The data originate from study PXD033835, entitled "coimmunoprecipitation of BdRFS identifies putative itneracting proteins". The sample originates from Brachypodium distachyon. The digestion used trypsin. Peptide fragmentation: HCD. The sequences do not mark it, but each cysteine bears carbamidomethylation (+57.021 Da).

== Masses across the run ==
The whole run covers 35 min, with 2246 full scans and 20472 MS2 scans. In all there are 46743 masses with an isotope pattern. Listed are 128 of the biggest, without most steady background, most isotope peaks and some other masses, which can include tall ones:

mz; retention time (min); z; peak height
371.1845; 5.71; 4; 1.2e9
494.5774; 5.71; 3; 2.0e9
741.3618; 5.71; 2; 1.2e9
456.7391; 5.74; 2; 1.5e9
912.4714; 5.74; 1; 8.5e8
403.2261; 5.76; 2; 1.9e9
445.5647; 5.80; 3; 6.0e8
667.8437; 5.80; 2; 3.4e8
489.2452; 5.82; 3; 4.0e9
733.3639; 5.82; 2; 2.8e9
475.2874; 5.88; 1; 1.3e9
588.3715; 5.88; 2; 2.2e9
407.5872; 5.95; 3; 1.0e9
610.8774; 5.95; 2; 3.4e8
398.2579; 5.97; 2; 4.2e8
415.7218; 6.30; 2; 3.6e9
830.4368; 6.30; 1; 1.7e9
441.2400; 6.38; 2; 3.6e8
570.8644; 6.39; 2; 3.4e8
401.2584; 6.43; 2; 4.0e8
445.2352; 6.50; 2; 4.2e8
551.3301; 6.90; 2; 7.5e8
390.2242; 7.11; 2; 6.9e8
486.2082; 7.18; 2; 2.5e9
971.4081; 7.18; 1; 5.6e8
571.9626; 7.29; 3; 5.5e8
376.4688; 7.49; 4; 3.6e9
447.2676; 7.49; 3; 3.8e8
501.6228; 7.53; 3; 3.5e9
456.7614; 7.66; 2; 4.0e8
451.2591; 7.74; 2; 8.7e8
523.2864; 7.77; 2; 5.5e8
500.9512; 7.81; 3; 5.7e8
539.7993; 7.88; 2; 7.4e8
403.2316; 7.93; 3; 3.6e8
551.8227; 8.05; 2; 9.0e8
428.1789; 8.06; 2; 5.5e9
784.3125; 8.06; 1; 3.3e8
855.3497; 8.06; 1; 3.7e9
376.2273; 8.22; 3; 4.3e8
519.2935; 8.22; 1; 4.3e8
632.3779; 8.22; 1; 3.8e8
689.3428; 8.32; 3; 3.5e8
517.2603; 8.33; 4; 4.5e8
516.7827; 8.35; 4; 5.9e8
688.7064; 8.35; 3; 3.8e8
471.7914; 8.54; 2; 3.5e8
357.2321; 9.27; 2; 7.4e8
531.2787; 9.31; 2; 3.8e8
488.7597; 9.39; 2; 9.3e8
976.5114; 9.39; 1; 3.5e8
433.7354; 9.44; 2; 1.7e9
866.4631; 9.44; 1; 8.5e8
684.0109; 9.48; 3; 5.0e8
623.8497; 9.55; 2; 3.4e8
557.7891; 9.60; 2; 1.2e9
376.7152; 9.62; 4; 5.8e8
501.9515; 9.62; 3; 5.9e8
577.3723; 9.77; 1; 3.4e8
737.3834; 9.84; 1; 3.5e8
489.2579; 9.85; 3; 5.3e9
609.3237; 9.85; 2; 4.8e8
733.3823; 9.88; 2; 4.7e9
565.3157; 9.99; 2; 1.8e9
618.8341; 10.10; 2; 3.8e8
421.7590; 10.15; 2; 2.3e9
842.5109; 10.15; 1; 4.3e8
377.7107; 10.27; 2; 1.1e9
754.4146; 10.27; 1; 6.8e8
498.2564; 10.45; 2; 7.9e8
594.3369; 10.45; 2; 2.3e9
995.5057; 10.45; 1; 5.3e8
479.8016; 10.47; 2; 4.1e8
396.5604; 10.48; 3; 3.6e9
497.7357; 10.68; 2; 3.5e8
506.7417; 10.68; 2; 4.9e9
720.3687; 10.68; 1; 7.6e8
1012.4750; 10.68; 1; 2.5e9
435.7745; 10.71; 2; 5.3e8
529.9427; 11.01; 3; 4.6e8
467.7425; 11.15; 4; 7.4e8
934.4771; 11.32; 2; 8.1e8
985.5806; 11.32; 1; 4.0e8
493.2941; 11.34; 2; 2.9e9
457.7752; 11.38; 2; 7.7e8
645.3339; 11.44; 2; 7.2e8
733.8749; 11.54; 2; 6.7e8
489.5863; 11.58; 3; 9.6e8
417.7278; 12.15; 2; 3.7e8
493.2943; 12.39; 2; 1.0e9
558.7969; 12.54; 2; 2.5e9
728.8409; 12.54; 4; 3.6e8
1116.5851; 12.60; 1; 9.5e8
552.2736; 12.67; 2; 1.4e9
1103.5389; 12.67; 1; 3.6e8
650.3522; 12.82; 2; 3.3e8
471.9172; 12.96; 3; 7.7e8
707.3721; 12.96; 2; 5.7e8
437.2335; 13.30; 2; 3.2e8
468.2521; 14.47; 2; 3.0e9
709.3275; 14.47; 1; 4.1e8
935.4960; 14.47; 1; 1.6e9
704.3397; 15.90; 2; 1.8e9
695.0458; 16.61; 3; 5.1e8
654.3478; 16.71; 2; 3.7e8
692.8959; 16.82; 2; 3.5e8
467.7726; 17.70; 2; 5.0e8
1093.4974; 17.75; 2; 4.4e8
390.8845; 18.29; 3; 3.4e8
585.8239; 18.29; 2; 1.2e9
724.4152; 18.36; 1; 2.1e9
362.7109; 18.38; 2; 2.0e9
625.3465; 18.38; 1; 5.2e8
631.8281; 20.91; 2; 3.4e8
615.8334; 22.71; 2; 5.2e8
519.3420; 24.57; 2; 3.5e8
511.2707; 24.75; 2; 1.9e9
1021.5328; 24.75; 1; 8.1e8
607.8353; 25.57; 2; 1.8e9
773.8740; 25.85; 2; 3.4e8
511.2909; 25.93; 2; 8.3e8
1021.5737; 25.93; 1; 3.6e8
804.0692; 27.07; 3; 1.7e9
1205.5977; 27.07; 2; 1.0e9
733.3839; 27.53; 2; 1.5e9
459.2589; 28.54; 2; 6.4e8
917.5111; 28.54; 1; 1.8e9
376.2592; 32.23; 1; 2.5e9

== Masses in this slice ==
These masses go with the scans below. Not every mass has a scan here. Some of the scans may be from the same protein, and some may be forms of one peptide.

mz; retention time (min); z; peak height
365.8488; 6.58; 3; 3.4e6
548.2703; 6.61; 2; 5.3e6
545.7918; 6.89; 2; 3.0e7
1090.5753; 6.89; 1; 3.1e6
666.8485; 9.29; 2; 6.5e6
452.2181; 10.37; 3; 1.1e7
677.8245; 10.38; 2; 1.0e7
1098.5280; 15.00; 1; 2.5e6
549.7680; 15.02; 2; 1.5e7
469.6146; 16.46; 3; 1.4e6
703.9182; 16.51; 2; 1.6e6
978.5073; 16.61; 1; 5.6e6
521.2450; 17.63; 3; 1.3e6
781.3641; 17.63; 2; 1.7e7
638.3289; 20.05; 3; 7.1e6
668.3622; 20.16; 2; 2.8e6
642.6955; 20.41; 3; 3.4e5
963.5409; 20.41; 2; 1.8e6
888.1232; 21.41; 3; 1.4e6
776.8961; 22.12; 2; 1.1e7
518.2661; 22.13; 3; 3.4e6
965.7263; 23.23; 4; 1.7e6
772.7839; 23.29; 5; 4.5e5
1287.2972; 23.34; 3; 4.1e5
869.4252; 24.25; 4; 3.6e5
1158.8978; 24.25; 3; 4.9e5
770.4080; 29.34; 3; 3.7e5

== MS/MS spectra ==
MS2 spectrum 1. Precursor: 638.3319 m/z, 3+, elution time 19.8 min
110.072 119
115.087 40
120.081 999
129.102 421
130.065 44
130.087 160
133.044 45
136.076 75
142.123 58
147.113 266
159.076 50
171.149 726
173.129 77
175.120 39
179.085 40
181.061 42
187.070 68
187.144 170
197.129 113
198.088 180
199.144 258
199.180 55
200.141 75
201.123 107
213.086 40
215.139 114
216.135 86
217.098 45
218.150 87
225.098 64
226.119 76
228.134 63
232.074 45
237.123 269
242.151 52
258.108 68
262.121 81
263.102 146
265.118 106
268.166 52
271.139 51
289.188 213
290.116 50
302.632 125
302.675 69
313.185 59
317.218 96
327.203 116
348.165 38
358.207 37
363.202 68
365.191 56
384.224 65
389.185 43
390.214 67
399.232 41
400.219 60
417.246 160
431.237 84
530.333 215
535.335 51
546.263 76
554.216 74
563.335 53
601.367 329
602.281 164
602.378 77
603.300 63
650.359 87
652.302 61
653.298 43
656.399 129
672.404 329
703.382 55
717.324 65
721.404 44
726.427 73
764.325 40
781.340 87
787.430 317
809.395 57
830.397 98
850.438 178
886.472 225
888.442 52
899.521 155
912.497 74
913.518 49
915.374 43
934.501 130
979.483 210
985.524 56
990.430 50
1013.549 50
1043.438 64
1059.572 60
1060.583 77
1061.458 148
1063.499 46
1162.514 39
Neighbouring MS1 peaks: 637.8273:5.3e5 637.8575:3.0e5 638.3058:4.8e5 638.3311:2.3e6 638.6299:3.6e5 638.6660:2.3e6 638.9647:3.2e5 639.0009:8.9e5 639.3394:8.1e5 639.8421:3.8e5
Potential peptides:
- VVQVHSAEEFDAALQAAK	99%
Protein: Thioredoxin domain-containing protein (LOC100830706, I1GUK1)
Interpreted peaks: y1+ (147.113); y2+ (218.150); y3+ (289.188); y4+ (417.246); y5+ (530.333); y6+ (601.367); y7+ (672.404); y8+ (787.430); y9+ (934.501); b2+ (199.144); b3+ (327.203); b5+ (563.335); b6+ (650.359); b7+ (721.404); b8+ (850.438); b9+ (979.483); y1-H2O+ (129.102); y1-NH3+ (130.087); y2-H2O+ (200.141); y2-NH3+ (201.123); y4-H2O+ (399.232); y4-NH3+ (400.219); a2+ (171.149); a5+ (535.335); internal SA (159.076); internal DA (187.070); internal HS (225.098); internal VQ (228.134); internal LQ (242.151); internal DAA (258.108); internal FD (263.102); internal QAA (271.139); internal ALQ (313.185); internal QVH (365.191); internal AALQ (384.224); immonium H (110.072); immonium F (120.081)

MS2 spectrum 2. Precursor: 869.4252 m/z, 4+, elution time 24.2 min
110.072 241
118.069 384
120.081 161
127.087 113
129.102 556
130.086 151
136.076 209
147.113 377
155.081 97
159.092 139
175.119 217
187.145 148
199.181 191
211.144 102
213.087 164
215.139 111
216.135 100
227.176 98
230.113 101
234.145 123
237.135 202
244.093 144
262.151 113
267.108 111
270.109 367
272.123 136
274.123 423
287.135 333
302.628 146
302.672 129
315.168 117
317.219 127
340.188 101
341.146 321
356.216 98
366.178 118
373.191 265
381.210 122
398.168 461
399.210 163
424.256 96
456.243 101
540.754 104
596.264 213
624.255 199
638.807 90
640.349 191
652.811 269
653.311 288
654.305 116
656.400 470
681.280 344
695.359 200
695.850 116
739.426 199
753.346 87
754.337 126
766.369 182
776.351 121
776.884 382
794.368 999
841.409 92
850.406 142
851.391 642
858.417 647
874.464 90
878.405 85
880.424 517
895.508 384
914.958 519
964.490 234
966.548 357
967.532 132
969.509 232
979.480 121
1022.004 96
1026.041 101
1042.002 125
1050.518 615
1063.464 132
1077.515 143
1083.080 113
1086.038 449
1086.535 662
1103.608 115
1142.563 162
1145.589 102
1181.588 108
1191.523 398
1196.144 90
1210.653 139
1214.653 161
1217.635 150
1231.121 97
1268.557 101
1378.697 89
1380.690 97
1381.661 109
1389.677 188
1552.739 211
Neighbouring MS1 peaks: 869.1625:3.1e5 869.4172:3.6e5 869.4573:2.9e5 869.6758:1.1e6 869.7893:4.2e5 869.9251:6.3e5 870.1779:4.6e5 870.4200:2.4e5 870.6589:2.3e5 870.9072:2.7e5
Potential peptides:
- VHEEEGIGPDQLAGDVLYYGDNHAGVVQLHSR	99%
Protein: Thioredoxin domain-containing protein (LOC100830706, I1GUK1)
Interpreted peaks: y1+ (175.119); y2+ (262.151); y3+ (399.210); y5+ (640.349); y6+ (739.426); y8+ (895.508); y9+ (966.548); y10+ (1103.608); y11+ (1217.635); y13+ (1389.677); y13++ (695.359); y14+ (1552.739); y14++ (776.884); y15++ (858.417); y16++ (914.958); y17++ (964.490); y18++ (1022.004); y19++ (1050.518); y20++ (1086.038); y21++ (1142.563); b2+ (237.135); b3+ (366.178); b5+ (624.255); b6+ (681.280); b6++ (341.146); b7+ (794.368); b8+ (851.391); b10+ (1063.464); b11+ (1191.523); b11++ (596.264); b12++ (652.811); b17++ (880.424); y19-NH3++ (1042.002); y20-NH3++ (1077.515); b7-H2O+ (776.351); a7+ (766.369); internal GP-CO (127.087); internal GP (155.081); internal PD (213.087); internal DQ (244.093); internal HE (267.108); internal GPD (270.109); internal GDV (272.123); internal GPDQ (398.168); immonium H (110.072); immonium Y (136.076); b12++ M+1 (653.311); y20++ M+1 (1086.535)

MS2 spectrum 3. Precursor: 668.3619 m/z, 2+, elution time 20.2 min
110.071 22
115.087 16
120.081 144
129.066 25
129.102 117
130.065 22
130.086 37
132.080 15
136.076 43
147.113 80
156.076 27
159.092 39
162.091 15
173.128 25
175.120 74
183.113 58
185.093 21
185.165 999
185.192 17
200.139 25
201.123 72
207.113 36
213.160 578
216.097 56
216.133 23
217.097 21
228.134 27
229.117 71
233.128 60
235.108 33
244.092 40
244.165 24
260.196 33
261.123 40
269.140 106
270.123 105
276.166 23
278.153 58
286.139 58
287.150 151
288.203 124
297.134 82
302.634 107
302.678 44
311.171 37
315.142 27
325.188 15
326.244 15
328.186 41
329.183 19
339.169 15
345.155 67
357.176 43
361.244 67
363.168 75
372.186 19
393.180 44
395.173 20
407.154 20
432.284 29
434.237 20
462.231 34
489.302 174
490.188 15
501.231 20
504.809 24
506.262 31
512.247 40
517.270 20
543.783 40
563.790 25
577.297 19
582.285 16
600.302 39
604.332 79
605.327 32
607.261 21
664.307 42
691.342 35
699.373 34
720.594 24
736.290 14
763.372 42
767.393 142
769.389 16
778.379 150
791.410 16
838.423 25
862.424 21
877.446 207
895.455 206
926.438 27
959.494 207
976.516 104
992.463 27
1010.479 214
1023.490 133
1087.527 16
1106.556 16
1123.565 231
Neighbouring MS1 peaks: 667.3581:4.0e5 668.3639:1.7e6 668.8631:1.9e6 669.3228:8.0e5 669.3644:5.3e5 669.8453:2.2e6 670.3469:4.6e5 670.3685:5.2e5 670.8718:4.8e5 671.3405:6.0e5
Potential peptides:
- LVLDGAYDGATLK	99%
Protein: PPIase cyclophilin-type domain-containing protein (LOC100830703, I1GTD6)
Interpreted peaks: y1+ (147.113); y2+ (260.196); y3+ (361.244); y4+ (432.284); y5+ (489.302); y6+ (604.332); y7+ (767.393); y8+ (838.423); y9+ (895.455); y10+ (1010.479); y11+ (1123.565); b2+ (213.160); b3+ (326.244); y1-H2O+ (129.102); y1-NH3+ (130.086); y9-H2O+ (877.446); y10-H2O+ (992.463); a2+ (185.165); internal GA (129.066); internal LD-CO (201.123); internal AY-CO (207.113); internal LD (229.117); internal AY (235.108); internal DGA (244.092); internal LDG (286.139); internal VLD (328.186); internal LDGA (357.176); internal DGAY (407.154); immonium Y (136.076)

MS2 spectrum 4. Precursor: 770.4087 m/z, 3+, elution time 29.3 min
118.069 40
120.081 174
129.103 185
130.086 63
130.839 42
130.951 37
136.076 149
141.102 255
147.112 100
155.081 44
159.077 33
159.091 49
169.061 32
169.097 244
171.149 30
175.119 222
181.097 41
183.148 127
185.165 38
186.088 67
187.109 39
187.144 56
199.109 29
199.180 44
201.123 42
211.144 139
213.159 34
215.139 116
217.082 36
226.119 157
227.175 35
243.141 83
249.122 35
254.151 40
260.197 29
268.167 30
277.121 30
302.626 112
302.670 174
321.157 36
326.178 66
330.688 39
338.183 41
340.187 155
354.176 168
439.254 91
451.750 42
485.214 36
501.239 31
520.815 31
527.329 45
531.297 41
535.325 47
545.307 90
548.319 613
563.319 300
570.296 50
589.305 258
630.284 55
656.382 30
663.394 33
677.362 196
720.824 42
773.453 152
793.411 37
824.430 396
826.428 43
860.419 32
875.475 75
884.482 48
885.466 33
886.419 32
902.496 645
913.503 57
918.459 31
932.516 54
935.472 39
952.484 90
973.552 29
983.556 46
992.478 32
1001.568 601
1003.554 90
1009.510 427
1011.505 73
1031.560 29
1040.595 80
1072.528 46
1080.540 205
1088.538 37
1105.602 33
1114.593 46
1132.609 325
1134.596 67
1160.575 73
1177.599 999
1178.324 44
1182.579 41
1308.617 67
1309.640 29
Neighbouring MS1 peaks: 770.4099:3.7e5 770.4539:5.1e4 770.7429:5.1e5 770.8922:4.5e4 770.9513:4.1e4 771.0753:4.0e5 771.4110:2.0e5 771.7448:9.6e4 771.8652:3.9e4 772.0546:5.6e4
Potential peptides:
- KGYTLPLEVMPAGQFEPLYR	99%
Protein: PPIase cyclophilin-type domain-containing protein (LOC100830703, I1GTD6)
Interpreted peaks: y1+ (175.119); y2+ (338.183); y4+ (548.319); y5+ (677.362); y6+ (824.430); y7+ (952.484); y8+ (1009.510); y9+ (1080.540); y10+ (1177.599); y10++ (589.305); b5+ (563.319); b6++ (330.688); b7+ (773.453); b8+ (902.496); b8++ (451.750); b9+ (1001.568); b10+ (1132.609); y2-NH3+ (321.157); y4-NH3+ (531.297); y7-NH3+ (935.472); y8-NH3+ (992.478); y10-NH3+ (1160.575); b2-NH3+ (169.097); b5-H2O+ (545.307); b8-H2O+ (884.482); b8-NH3+ (885.466); b9-H2O+ (983.556); b10-H2O+ (1114.593); a5+ (535.325); internal LP-CO (183.148); internal GQ (186.088); internal TL-CO (187.144); internal LP (211.144); internal TL (215.139); internal PAG (226.119); internal PLE (340.187); internal PAGQ (354.176); internal PLEV (439.254); internal PLEVM (570.296); internal PAGQFE (630.284); immonium F (120.081); immonium Y (136.076)

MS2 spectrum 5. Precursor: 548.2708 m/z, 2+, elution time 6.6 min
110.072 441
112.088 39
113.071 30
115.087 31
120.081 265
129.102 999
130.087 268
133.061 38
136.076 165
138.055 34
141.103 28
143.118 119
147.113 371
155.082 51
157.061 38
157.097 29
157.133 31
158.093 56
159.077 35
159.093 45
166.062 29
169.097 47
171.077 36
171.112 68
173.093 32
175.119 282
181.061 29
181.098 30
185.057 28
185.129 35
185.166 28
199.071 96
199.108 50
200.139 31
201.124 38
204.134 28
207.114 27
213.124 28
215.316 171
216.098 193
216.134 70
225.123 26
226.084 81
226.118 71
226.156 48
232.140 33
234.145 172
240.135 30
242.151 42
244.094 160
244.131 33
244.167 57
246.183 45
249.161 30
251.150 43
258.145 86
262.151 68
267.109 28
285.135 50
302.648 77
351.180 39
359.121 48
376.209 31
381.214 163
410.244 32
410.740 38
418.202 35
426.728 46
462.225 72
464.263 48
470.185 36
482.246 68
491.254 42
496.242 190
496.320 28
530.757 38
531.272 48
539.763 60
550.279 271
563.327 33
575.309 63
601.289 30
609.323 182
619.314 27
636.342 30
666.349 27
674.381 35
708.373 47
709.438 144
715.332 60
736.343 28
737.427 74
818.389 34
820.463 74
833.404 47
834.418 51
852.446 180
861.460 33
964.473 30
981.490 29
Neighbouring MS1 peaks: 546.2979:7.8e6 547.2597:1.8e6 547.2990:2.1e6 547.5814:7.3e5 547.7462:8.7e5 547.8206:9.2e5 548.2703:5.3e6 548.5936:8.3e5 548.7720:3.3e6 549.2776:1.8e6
Potential peptides:
- NEDKLDFSK	99%
Protein: 60S ribosomal protein L7a (LOC100845456, I1J2V0)
Interpreted peaks: y1+ (147.113); y2+ (234.145); y3+ (381.214); y4+ (496.242); y5+ (609.323); y6+ (737.427); y7+ (852.446); y7++ (426.728); y8+ (981.490); y8++ (491.254); b2+ (244.094); b3+ (359.121); b6+ (715.332); y1-H2O+ (129.102); y1-NH3+ (130.087); y2-H2O+ (216.134); y8-NH3+ (964.473); y8-H2O++ (482.246); b2-H2O+ (226.084); b4-NH3+ (470.185); a2+ (216.098); precursor-NH3++ (539.763); immonium F (120.081)

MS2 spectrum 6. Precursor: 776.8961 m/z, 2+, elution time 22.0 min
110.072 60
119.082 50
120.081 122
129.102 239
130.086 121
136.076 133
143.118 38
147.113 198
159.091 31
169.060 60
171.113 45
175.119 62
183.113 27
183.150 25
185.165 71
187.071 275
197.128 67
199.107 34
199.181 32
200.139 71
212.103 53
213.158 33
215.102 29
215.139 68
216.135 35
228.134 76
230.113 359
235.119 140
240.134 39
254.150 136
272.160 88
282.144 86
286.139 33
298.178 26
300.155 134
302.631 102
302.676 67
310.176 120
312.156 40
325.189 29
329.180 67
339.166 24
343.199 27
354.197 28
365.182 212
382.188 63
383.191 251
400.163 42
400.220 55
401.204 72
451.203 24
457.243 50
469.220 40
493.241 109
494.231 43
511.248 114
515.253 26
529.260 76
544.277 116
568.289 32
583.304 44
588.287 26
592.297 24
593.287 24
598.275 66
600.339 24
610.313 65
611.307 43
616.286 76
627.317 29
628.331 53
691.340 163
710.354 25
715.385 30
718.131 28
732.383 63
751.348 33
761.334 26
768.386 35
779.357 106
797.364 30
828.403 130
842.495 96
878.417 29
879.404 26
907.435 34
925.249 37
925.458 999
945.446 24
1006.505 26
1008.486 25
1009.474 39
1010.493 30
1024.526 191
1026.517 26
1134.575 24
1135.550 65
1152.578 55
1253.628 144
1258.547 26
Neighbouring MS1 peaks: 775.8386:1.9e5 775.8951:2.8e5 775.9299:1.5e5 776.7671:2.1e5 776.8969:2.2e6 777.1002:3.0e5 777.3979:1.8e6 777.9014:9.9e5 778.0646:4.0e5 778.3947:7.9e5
Potential peptides:
- EGITQVPHFSFYK	99%
Protein: Thioredoxin domain-containing protein (LOC100830706, I1GUK1)
Interpreted peaks: y1+ (147.113); y2+ (310.176); y3+ (457.243); y4+ (544.277); y5+ (691.340); y6+ (828.403); y7+ (925.458); y8+ (1024.526); y9+ (1152.578); y10+ (1253.628); y10++ (627.317); b2+ (187.071); b3+ (300.155); b4+ (401.204); b5+ (529.260); b6+ (628.331); y1-H2O+ (129.102); y1-NH3+ (130.086); y7-H2O+ (907.435); y8-H2O+ (1006.505); y9-H2O+ (1134.575); y9-NH3+ (1135.550); y9-NH3++ (568.289); b2-H2O+ (169.060); b3-H2O+ (282.144); b4-H2O+ (383.191); b5-H2O+ (511.248); b6-H2O+ (610.313); b6-NH3+ (611.307); a3+ (272.160); a6+ (600.339); precursor-NH3++ (768.386); internal GI-CO (143.118); internal GI (171.113); internal VP (197.128); internal QV-CO (200.139); internal TQ-H2O (212.103); internal IT (215.139); internal QV (228.134); internal TQ (230.113); internal PH (235.119); internal QVP (325.189); internal TQV (329.180); internal ITQ (343.199); internal PHF (382.188); internal GITQ (400.220); internal PHFS (469.220); internal PHFSF (616.286); immonium H (110.072); immonium F (120.081); immonium Y (136.076)

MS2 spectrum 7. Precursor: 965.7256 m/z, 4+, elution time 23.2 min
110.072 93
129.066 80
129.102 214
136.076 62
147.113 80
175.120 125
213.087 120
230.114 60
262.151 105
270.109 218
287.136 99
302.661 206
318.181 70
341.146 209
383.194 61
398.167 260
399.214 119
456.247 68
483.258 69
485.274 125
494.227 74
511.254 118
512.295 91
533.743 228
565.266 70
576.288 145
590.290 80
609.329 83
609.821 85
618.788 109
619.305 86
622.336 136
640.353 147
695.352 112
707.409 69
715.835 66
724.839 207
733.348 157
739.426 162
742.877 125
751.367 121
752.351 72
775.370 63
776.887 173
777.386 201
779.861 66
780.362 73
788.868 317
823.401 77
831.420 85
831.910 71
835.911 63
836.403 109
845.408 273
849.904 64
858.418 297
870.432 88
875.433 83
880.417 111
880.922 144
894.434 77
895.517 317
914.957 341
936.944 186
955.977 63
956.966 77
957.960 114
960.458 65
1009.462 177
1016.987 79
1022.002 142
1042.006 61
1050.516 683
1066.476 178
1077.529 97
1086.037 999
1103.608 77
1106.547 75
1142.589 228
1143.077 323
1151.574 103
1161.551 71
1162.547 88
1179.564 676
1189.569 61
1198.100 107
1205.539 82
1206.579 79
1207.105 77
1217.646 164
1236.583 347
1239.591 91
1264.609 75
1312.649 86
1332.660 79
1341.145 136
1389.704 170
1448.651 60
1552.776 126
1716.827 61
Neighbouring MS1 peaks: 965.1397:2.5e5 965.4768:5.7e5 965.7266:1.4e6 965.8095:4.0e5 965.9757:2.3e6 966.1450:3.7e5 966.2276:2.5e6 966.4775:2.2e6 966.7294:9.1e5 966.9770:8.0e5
Relative to scan 2, this peptide measures about 385.20 Da heavier. Shared peaks include that scan's y13++, y14++, y15++, y16++, y18++, y19++, y20++ and y21++. Shifted by that mass, divided by the ion's charge: scan 2's b2+ to 622.336 (b6+ here), b3+ to 751.367 (b7+ here), b5+ to 1009.462 (b9+ here), b6+ to 1066.476 (b10+ here), b6++ to 533.743 (b10++ here).
Potential peptides:
- GAEKVHEEEGIGPDQLAGDVLYYGDNHAGVVQLHSR	99%
Protein: Thioredoxin domain-containing protein (LOC100830706, I1GUK1)
Interpreted peaks: y1+ (175.120); y2+ (262.151); y3+ (399.214); y4+ (512.295); y5+ (640.353); y6+ (739.426); y8+ (895.517); y10+ (1103.608); y11+ (1217.646); y11++ (609.329); y12+ (1332.660); y13+ (1389.704); y13++ (695.352); y14+ (1552.776); y14++ (776.887); y15++ (858.418); y16++ (914.957); y18++ (1022.002); y19++ (1050.516); y20++ (1086.037); y21++ (1142.589); y24++ (1312.649); y24+++ (875.433); y25++ (1341.145); y25+++ (894.434); b2+ (129.066); b5+ (485.274); b6+ (622.336); b7+ (751.367); b8+ (880.417); b9+ (1009.462); b10+ (1066.476); b10++ (533.743); b11+ (1179.564); b11++ (590.290); b12+ (1236.583); b12++ (618.788); b14+ (1448.651); b14++ (724.839); b15++ (788.868); b16++ (845.408); b17++ (880.922); b24++ (1264.609); y15-NH3++ (849.904); y17-NH3++ (955.977); y19-NH3++ (1042.006); y20-NH3++ (1077.529); y22-NH3++ (1198.100); b6-H2O++ (302.661); b7-H2O+ (733.348); b11-H2O+ (1161.551); b11-NH3+ (1162.547); b14-H2O++ (715.835); b15-H2O++ (779.861); b15-NH3++ (780.362); b16-H2O++ (836.403); b19-H2O++ (957.960); a3+ (230.114); a11+ (1151.574); internal PD (213.087); internal GPD (270.109); internal PDQ (341.146); internal IGPD (383.194); internal GPDQ (398.167); immonium H (110.072); immonium Y (136.076); y14++ M+1 (777.386)

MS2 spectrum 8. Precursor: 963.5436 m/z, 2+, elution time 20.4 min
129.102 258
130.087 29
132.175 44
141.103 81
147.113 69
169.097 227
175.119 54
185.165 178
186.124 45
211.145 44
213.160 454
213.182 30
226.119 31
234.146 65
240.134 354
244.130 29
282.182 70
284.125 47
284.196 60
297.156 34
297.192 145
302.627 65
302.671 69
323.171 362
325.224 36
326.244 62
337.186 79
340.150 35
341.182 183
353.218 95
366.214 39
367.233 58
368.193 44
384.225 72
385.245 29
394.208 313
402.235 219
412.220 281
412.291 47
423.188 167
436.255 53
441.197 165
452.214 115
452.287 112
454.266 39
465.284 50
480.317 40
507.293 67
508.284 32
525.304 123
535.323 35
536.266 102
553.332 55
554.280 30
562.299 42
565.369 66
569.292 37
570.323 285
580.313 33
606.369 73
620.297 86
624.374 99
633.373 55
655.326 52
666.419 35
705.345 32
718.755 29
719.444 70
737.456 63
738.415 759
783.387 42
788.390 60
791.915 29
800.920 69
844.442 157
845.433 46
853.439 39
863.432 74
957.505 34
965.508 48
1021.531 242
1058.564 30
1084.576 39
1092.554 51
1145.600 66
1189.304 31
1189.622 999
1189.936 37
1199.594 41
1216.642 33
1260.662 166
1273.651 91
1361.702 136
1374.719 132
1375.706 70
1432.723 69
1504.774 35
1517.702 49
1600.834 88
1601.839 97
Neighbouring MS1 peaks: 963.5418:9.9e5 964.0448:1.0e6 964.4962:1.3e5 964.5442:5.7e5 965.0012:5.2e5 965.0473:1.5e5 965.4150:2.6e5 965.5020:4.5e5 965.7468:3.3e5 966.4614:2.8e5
Potential peptides:
- LVLPAATAPAPADPAPAPAKS	99%
Protein: PPIase cyclophilin-type domain-containing protein (LOC100830703, I1GTD6)
Interpreted peaks: y2+ (234.146); y4+ (402.235); y6+ (570.323); y8+ (738.415); y9+ (853.439); y11+ (1021.531); y13+ (1189.622); y14+ (1260.662); y15+ (1361.702); y18+ (1600.834); y18++ (800.920); b2+ (213.160); b3+ (326.244); b6+ (565.369); b7+ (666.419); b8+ (737.456); y4-H2O+ (384.225); y18-H2O++ (791.915); b8-H2O+ (719.444); a2+ (185.165); internal PA-CO (141.103); internal PA (169.097); internal LP (211.145); internal AAT-H2O (226.119); internal PAA (240.134); internal AAT (244.130); internal LPA (282.182); internal PAD (284.125); internal PAK (297.192); internal APAP (337.186); internal PAAT (341.182); internal LPAA (353.218); internal PAATA (412.220); internal PAPAD (452.214); internal PAPAK (465.284); y18+ M+1 (1601.839)

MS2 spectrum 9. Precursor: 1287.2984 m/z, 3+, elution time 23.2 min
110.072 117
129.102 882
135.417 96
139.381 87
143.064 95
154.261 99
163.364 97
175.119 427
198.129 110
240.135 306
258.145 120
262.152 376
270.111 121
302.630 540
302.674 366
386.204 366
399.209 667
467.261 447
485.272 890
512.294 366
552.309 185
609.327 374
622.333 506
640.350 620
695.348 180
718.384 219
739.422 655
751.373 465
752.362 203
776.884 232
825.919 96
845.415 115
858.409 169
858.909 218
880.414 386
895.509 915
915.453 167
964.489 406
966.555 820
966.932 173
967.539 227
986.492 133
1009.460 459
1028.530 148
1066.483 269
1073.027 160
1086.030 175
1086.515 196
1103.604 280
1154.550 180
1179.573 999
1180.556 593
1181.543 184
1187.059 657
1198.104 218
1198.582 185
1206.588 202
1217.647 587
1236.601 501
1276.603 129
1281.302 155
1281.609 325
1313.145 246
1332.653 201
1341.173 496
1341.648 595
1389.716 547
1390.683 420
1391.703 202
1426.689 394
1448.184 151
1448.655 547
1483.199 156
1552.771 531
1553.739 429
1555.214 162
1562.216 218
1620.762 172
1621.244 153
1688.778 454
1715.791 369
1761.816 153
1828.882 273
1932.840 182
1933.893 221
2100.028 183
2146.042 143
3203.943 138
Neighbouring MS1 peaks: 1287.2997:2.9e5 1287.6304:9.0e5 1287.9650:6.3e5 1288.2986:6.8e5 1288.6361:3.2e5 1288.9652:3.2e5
Same neutral mass as scan 7, at another charge and at about the same time. Shared peaks include that scan's y12+, y13+, y13++, y14+, y14++, y15++, y20++ and y25++.
Potential peptides:
- GAEKVHEEEGIGPDQLAGDVLYYGDNHAGVVQLHSR	99%
Protein: Thioredoxin domain-containing protein (LOC100830706, I1GUK1)
Interpreted peaks: y1+ (175.119); y2+ (262.152); y3+ (399.209); y4+ (512.294); y5+ (640.350); y6+ (739.422); y8+ (895.509); y9+ (966.555); y10+ (1103.604); y10++ (552.309); y11+ (1217.647); y11++ (609.327); y12+ (1332.653); y13+ (1389.716); y13++ (695.348); y14+ (1552.771); y14++ (776.884); y15+ (1715.791); y15++ (858.409); y16+ (1828.882); y17++ (964.489); y19+ (2100.028); y20++ (1086.030); y22++ (1206.588); y25++ (1341.173); b4+ (386.204); b5+ (485.272); b6+ (622.333); b7+ (751.373); b8+ (880.414); b9+ (1009.460); b10+ (1066.483); b11+ (1179.573); b12+ (1236.601); b14+ (1448.655); b16++ (845.415); b19++ (966.932); b21++ (1073.027); b22++ (1154.550); b28++ (1483.199); y22-NH3++ (1198.104); b5-H2O+ (467.261); precursor-H2O+++ (1281.302); precursor-NH3+++ (1281.609); internal EK-H2O (240.135); internal EK (258.145); immonium H (110.072); y15++ M+1 (858.909)

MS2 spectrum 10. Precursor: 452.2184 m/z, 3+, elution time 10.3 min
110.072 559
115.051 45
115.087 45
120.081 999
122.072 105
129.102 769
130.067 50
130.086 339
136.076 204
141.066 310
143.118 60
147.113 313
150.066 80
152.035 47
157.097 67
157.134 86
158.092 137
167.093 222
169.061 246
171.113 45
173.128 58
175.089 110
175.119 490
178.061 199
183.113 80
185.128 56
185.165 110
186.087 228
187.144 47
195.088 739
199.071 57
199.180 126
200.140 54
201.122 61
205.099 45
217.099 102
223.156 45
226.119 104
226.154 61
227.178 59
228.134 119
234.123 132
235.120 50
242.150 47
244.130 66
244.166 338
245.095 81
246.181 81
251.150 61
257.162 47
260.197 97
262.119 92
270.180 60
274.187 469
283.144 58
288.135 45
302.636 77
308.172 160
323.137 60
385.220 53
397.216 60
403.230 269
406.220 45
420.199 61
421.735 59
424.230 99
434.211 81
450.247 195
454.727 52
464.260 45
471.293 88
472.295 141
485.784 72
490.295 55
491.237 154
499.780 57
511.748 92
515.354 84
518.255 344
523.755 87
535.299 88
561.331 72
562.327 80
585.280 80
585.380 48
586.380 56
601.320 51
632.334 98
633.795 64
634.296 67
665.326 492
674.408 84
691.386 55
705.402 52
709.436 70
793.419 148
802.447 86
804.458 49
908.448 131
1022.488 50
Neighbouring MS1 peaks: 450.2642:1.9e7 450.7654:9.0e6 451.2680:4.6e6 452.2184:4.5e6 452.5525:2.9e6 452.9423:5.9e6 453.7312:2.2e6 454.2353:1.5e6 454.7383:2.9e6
Potential peptides:
- ANFNDKFDEVR	99%
Protein: 60S ribosomal protein L7a (LOC100845456, I1J2V0)
Interpreted peaks: y1+ (175.119); y2+ (274.187); y3+ (403.230); y4+ (518.255); y5+ (665.326); y6+ (793.419); y6++ (397.216); y7+ (908.448); y7++ (454.727); y8+ (1022.488); y8++ (511.748); y9++ (585.280); b2+ (186.087); y2-NH3+ (257.162); y3-H2O+ (385.220); y10-NH3++ (633.795); b2-NH3+ (169.061); a2+ (158.092); immonium F (120.081); y10-NH3++ M+1 (634.296)

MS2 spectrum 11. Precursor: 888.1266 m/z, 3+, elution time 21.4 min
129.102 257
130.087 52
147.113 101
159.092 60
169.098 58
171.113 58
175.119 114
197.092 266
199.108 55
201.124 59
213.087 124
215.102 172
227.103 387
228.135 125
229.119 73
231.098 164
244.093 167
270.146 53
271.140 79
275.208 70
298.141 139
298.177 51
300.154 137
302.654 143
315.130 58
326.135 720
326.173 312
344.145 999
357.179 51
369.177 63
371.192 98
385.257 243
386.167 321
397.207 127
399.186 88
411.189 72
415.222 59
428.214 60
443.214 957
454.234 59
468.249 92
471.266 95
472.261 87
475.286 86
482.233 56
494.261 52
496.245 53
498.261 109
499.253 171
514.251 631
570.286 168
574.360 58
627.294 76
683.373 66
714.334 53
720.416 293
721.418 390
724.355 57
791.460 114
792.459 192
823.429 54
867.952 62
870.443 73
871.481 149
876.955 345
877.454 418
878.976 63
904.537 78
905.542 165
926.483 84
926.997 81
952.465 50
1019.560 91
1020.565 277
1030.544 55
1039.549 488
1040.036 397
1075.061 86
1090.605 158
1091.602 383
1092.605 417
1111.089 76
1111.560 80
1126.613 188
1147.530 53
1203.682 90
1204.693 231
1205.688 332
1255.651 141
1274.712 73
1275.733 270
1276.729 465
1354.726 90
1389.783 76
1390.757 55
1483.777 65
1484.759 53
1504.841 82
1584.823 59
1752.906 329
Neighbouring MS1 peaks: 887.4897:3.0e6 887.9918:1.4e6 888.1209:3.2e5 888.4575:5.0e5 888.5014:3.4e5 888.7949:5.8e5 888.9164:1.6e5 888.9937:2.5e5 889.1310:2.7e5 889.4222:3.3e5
Potential peptides:
- (ac)-ATEVAAPEVPATEVESPAPAEVAEKK	99%
Protein: H15 domain-containing protein (LOC100829326, I1H312)
Interpreted peaks: y1+ (147.113); y2+ (275.208); y4+ (475.286); y5+ (574.360); y8+ (871.481); y11+ (1126.613); y12+ (1255.651); y13+ (1354.726); y14+ (1483.777); y15+ (1584.823); y17+ (1752.906); y17++ (876.955); y18++ (926.483); y20++ (1039.549); y21++ (1075.061); b2+ (215.102); b3+ (344.145); b4+ (443.214); b5+ (514.251); y1-H2O+ (129.102); y1-NH3+ (130.087); y17-H2O++ (867.952); y20-H2O++ (1030.544); b2-H2O+ (197.092); b3-H2O+ (326.135); b5-H2O+ (496.245); a4+ (415.222); internal PAT (270.146); internal APE (298.141); internal EVA (300.154); internal PEV (326.173); internal AAPE (369.177); internal EVAA (371.192); internal APEV (397.207); internal PATE (399.186); internal PAEVA (468.249); internal PEVPA (494.261); internal PATEVE (627.294); y17++ M+1 (877.454)

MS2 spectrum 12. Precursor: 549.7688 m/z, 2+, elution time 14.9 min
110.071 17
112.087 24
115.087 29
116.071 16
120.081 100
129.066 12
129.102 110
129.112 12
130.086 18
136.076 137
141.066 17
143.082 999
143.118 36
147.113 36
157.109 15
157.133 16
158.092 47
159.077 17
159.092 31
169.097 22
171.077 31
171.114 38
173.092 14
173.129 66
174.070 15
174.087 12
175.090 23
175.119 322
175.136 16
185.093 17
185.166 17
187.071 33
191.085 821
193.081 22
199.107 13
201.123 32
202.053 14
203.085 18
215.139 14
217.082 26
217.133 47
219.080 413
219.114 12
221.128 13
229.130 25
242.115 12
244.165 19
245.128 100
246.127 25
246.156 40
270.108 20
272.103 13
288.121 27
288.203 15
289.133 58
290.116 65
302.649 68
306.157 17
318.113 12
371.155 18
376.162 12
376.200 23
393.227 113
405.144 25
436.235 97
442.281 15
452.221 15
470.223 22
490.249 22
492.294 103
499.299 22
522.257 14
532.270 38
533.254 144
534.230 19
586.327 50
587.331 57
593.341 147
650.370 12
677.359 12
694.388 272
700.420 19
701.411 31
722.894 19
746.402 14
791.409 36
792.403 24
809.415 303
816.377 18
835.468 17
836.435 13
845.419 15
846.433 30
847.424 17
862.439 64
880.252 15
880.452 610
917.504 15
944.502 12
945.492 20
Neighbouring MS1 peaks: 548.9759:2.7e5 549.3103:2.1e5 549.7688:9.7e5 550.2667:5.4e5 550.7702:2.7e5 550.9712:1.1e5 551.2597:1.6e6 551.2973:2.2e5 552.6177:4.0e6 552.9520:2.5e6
Potential peptides:
- SMADTTVFAR	99%
Protein: Thioredoxin domain-containing protein (LOC100830706, I1GUK1)
Interpreted peaks: y1+ (175.119); y2+ (246.156); y3+ (393.227); y4+ (492.294); y5+ (593.341); y6+ (694.388); y7+ (809.415); y8+ (880.452); b2+ (219.080); b3+ (290.116); b4+ (405.144); y1-H2O+ (157.109); y1-NH3+ (158.092); y2-NH3+ (229.130); y3-NH3+ (376.200); y6-NH3+ (677.359); y7-H2O+ (791.409); y8-H2O+ (862.439); b3-H2O+ (272.103); a2+ (191.085); internal AD-CO (159.077); internal TV-CO (173.129); internal MA-CO (175.090); internal AD (187.071); internal TV (201.123); internal MA (203.085); internal DT (217.082); internal FA (219.114); internal ADT-H2O (270.108); internal ADT (288.121); internal MAD (318.113); immonium R-NH3 (112.087); immonium F (120.081); immonium R (129.112)

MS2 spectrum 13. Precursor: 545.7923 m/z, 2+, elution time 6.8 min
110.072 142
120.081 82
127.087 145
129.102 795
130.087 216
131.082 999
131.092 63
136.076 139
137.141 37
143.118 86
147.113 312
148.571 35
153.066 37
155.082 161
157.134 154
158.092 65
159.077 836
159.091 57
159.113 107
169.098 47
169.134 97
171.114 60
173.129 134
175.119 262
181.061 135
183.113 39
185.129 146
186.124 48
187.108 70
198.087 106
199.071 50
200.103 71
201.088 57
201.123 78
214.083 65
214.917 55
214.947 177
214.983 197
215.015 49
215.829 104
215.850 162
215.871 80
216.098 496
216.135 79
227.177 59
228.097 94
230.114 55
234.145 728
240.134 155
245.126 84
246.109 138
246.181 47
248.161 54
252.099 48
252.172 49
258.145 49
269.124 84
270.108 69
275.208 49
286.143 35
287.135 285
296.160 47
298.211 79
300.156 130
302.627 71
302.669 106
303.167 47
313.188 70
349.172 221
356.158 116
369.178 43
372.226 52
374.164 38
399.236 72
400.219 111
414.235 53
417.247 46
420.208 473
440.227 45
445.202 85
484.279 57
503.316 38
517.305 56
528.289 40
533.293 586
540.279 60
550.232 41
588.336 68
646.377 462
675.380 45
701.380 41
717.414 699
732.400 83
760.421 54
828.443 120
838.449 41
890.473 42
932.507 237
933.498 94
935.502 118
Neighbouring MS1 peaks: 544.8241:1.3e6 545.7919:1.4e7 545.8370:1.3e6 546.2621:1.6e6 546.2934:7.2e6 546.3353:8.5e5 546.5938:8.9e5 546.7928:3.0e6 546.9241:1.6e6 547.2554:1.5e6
Potential peptides:
- SASQAIIADSK	99%
Protein: PPIase cyclophilin-type domain-containing protein (LOC100830703, I1GTD6)
Interpreted peaks: y1+ (147.113); y2+ (234.145); y3+ (349.172); y4+ (420.208); y5+ (533.293); y6+ (646.377); y7+ (717.414); y9+ (932.507); b2+ (159.077); b3+ (246.109); b4+ (374.164); b5+ (445.202); y1-H2O+ (129.102); y1-NH3+ (130.087); y2-H2O+ (216.135); y5-H2O++ (258.145); y8-NH3+ (828.443); y8-H2O++ (414.235); b3-H2O+ (228.097); b4-H2O+ (356.158); b6-H2O+ (540.279); a2+ (131.082); internal AI-CO (157.134); internal AI (185.129); internal SQ-H2O (198.087); internal QA (200.103); internal SQ (216.098); internal II (227.177); internal ASQ-H2O (269.124); internal ASQ (287.135); internal AII (298.211); internal IAD (300.156); internal QAI (313.188); internal SQAI (400.219)

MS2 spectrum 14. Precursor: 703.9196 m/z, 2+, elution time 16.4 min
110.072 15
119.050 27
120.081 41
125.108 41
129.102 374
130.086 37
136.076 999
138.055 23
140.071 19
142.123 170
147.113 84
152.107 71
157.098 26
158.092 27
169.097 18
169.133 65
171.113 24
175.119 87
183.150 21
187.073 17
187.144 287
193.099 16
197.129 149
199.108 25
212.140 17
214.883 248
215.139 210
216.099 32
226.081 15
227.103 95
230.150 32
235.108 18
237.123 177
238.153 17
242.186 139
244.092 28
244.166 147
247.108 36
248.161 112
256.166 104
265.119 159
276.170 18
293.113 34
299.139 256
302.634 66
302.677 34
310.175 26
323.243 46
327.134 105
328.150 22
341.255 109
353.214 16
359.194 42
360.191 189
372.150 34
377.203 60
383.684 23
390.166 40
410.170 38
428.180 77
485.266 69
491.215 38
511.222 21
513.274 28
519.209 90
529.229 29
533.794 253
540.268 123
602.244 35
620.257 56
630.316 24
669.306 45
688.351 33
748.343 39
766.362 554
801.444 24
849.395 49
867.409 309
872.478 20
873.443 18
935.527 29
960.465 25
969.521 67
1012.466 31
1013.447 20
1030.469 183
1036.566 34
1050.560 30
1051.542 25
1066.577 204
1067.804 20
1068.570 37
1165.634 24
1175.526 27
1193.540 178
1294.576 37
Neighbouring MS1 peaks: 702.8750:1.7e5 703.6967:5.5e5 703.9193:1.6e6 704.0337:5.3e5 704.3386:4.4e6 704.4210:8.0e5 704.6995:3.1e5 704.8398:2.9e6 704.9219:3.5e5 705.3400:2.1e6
Potential peptides:
- LKVPPALHQFTR	90%
Protein: 60S ribosomal protein L7a (LOC100845456, I1J2V0)
Interpreted peaks: y1+ (175.119); y2+ (276.170); y5+ (688.351); y6+ (801.444); y7+ (872.478); y8+ (969.521); y8++ (485.266); y9+ (1066.577); y9++ (533.794); y10+ (1165.634); b2+ (242.186); b3+ (341.255); y1-NH3+ (158.092); b3-H2O+ (323.243); immonium H (110.072); immonium F (120.081)
Probably mixed in: LTYYTPEYETK [z=2] - y1+ (147.113); b2+ (215.139); y2+ (248.161); y3+ (377.203); y4+ (540.268); y5+ (669.306); y6+ (766.362); y7+ (867.409); y8+ (1030.469); y9+ (1193.540); y10+ (1294.576)

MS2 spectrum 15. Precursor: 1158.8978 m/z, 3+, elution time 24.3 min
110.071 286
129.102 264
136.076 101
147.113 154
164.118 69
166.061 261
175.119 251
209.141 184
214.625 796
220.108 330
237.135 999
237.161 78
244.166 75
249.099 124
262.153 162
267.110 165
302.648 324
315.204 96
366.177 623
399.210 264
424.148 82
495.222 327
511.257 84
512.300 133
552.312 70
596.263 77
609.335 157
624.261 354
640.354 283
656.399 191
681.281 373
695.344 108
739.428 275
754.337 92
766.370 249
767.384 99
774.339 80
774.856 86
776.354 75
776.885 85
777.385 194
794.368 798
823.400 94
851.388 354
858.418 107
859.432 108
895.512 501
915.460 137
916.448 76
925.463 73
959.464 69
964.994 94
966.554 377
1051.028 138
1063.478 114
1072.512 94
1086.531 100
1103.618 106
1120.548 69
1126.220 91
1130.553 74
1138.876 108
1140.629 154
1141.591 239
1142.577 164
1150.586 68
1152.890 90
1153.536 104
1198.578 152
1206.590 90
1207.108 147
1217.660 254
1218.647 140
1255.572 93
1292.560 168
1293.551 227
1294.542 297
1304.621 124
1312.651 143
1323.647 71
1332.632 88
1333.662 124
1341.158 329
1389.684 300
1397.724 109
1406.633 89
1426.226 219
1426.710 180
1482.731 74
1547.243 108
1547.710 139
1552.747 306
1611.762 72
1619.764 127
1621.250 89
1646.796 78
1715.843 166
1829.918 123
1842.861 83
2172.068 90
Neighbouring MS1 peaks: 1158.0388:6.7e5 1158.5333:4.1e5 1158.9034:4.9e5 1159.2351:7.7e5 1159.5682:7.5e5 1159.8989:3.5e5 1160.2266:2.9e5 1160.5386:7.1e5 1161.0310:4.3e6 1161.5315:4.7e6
Same neutral mass as scan 2, in a different charge state and at about the same time. The peaks in common include that scan's y10+, y11+, y13+, y13++, y14+, y14++, y15++ and y21++.
Potential peptides:
- VHEEEGIGPDQLAGDVLYYGDNHAGVVQLHSR	99%
Protein: Thioredoxin domain-containing protein (LOC100830706, I1GUK1)
Interpreted peaks: y1+ (175.119); y2+ (262.153); y3+ (399.210); y4+ (512.300); y5+ (640.354); y6+ (739.428); y8+ (895.512); y9+ (966.554); y10+ (1103.618); y10++ (552.312); y11+ (1217.660); y11++ (609.335); y13+ (1389.684); y13++ (695.344); y14+ (1552.747); y14++ (776.885); y15+ (1715.843); y15++ (858.418); y21++ (1142.577); y22++ (1206.590); y24++ (1312.651); y25++ (1341.158); y26++ (1397.724); y27++ (1426.226); y30++ (1619.764); b2+ (237.135); b3+ (366.177); b4+ (495.222); b5+ (624.261); b6+ (681.281); b7+ (794.368); b8+ (851.388); b10+ (1063.478); b11++ (596.263); b12+ (1304.621); b15+ (1547.710); b15++ (774.339); b16+ (1646.796); y25-NH3++ (1332.632); b7-H2O+ (776.354); a2+ (209.141); a7+ (766.370); a8+ (823.400); precursor-H2O+++ (1152.890); internal HE-H2O (249.099); internal HE (267.110); immonium H (110.071); immonium Y (136.076)

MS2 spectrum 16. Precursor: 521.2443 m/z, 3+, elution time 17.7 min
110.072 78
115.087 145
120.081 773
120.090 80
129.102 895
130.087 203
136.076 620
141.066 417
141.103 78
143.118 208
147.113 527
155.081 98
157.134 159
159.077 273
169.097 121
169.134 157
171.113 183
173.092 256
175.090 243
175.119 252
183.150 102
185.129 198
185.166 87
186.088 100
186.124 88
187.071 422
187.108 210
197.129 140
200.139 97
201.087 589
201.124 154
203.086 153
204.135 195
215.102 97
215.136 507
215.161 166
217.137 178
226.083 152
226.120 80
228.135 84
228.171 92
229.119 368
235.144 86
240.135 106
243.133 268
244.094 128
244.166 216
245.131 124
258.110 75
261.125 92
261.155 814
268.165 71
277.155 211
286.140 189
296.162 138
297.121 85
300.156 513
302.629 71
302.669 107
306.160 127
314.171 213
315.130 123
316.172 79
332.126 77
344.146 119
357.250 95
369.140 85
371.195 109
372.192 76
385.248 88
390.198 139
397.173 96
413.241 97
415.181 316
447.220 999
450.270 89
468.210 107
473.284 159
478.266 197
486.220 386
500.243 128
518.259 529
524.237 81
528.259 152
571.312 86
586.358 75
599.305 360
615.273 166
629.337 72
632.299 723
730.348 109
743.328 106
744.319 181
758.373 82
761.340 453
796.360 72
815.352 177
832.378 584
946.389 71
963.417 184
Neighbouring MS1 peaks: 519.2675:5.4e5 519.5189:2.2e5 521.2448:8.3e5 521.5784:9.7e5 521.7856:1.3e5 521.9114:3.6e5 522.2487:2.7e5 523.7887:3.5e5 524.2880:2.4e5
Potential peptides:
- ADVEALMAENAGEGGK	99%
Protein: Thioredoxin domain-containing protein (LOC100830706, I1GUK1)
Interpreted peaks: y1+ (147.113); y2+ (204.135); y3+ (261.155); y4+ (390.198); y5+ (447.220); y6+ (518.259); y7+ (632.299); y8+ (761.340); y9+ (832.378); y10+ (963.417); b2+ (187.071); b3+ (286.140); b4+ (415.181); b5+ (486.220); b6+ (599.305); b7+ (730.348); y1-H2O+ (129.102); y1-NH3+ (130.087); y2-H2O+ (186.124); y2-NH3+ (187.108); y4-H2O+ (372.192); y6-H2O+ (500.243); y7-NH3+ (615.273); y8-H2O+ (743.328); y8-NH3+ (744.319); y9-NH3+ (815.352); y10-NH3+ (946.389); b4-H2O+ (397.173); b5-H2O+ (468.210); a2+ (159.077); a6+ (571.312); internal AL-CO (157.134); internal EA-CO (173.092); internal MA-CO (175.090); internal AL (185.129); internal NA (186.088); internal EA (201.087); internal VE-CO (201.124); internal MA (203.086); internal DV (215.102); internal LM-CO (217.137); internal EN-H2O (226.083); internal VE (229.119); internal EN (244.094); internal LM (245.131); internal AGE (258.110); internal EAL-H2O (296.162); internal AEN-H2O (297.121); internal VEA (300.156); internal EAL (314.171); internal AEN (315.130); internal ALM (316.172); internal MAE (332.126); internal DVE (344.146); internal VEAL (413.241)

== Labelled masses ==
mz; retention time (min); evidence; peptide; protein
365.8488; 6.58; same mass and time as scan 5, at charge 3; NEDKLDFSK; 60S ribosomal protein L7a (I1J2V0)
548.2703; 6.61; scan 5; NEDKLDFSK; 60S ribosomal protein L7a (I1J2V0)
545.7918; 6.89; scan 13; SASQAIIADSK; PPIase cyclophilin-type domain-containing protein (I1GTD6)
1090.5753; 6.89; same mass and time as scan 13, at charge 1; SASQAIIADSK; PPIase cyclophilin-type domain-containing protein (I1GTD6)
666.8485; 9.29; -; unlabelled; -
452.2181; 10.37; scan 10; ANFNDKFDEVR; 60S ribosomal protein L7a (I1J2V0)
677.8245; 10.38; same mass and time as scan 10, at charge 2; ANFNDKFDEVR; 60S ribosomal protein L7a (I1J2V0)
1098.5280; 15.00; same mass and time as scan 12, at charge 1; SMADTTVFAR; Thioredoxin domain-containing protein (I1GUK1)
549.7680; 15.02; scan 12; SMADTTVFAR; Thioredoxin domain-containing protein (I1GUK1)
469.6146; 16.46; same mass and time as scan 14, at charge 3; LKVPPALHQFTR; 60S ribosomal protein L7a (I1J2V0)
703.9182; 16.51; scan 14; LKVPPALHQFTR; 60S ribosomal protein L7a (I1J2V0)
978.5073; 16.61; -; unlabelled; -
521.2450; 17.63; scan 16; ADVEALMAENAGEGGK; Thioredoxin domain-containing protein (I1GUK1)
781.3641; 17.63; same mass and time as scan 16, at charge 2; ADVEALMAENAGEGGK; Thioredoxin domain-containing protein (I1GUK1)
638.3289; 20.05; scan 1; VVQVHSAEEFDAALQAAK; Thioredoxin domain-containing protein (I1GUK1)
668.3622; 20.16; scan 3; LVLDGAYDGATLK; PPIase cyclophilin-type domain-containing protein (I1GTD6)
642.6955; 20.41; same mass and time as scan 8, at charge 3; LVLPAATAPAPADPAPAPAKS; PPIase cyclophilin-type domain-containing protein (I1GTD6)
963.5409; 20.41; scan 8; LVLPAATAPAPADPAPAPAKS; PPIase cyclophilin-type domain-containing protein (I1GTD6)
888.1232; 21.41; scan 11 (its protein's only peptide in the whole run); (ac)-ATEVAAPEVPATEVESPAPAEVAEKK; H15 domain-containing protein (I1H312) (rests on one peptide)
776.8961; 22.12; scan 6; EGITQVPHFSFYK; Thioredoxin domain-containing protein (I1GUK1)
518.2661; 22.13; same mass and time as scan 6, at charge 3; EGITQVPHFSFYK; Thioredoxin domain-containing protein (I1GUK1)
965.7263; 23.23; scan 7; GAEKVHEEEGIGPDQLAGDVLYYGDNHAGVVQLHSR; Thioredoxin domain-containing protein (I1GUK1)
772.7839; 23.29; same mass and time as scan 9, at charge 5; GAEKVHEEEGIGPDQLAGDVLYYGDNHAGVVQLHSR; Thioredoxin domain-containing protein (I1GUK1)
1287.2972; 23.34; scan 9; GAEKVHEEEGIGPDQLAGDVLYYGDNHAGVVQLHSR; Thioredoxin domain-containing protein (I1GUK1)
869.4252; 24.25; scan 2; VHEEEGIGPDQLAGDVLYYGDNHAGVVQLHSR; Thioredoxin domain-containing protein (I1GUK1)
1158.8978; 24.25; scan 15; VHEEEGIGPDQLAGDVLYYGDNHAGVVQLHSR; Thioredoxin domain-containing protein (I1GUK1)
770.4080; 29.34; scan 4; KGYTLPLEVMPAGQFEPLYR; PPIase cyclophilin-type domain-containing protein (I1GTD6)

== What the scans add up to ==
- Scans 1, 2, 6, 7, 9, 12, 15 and 16: 6 peptides of Thioredoxin domain-containing protein (LOC100830706, I1GUK1). These scans cover residues 82-99, 152-216 and 243-252 of its 310 residues.
- Scans 3, 4, 8 and 13: 4 peptides of PPIase cyclophilin-type domain-containing protein (LOC100830703, I1GTD6). These scans cover residues 292-315, 319-338 and 433-453 of its 453 residues.
- Scans 5, 10 and 14: 3 peptides of 60S ribosomal protein L7a (LOC100845456, I1J2V0). These scans cover residues 67-78, 201-209 and 216-226 of its 258 residues.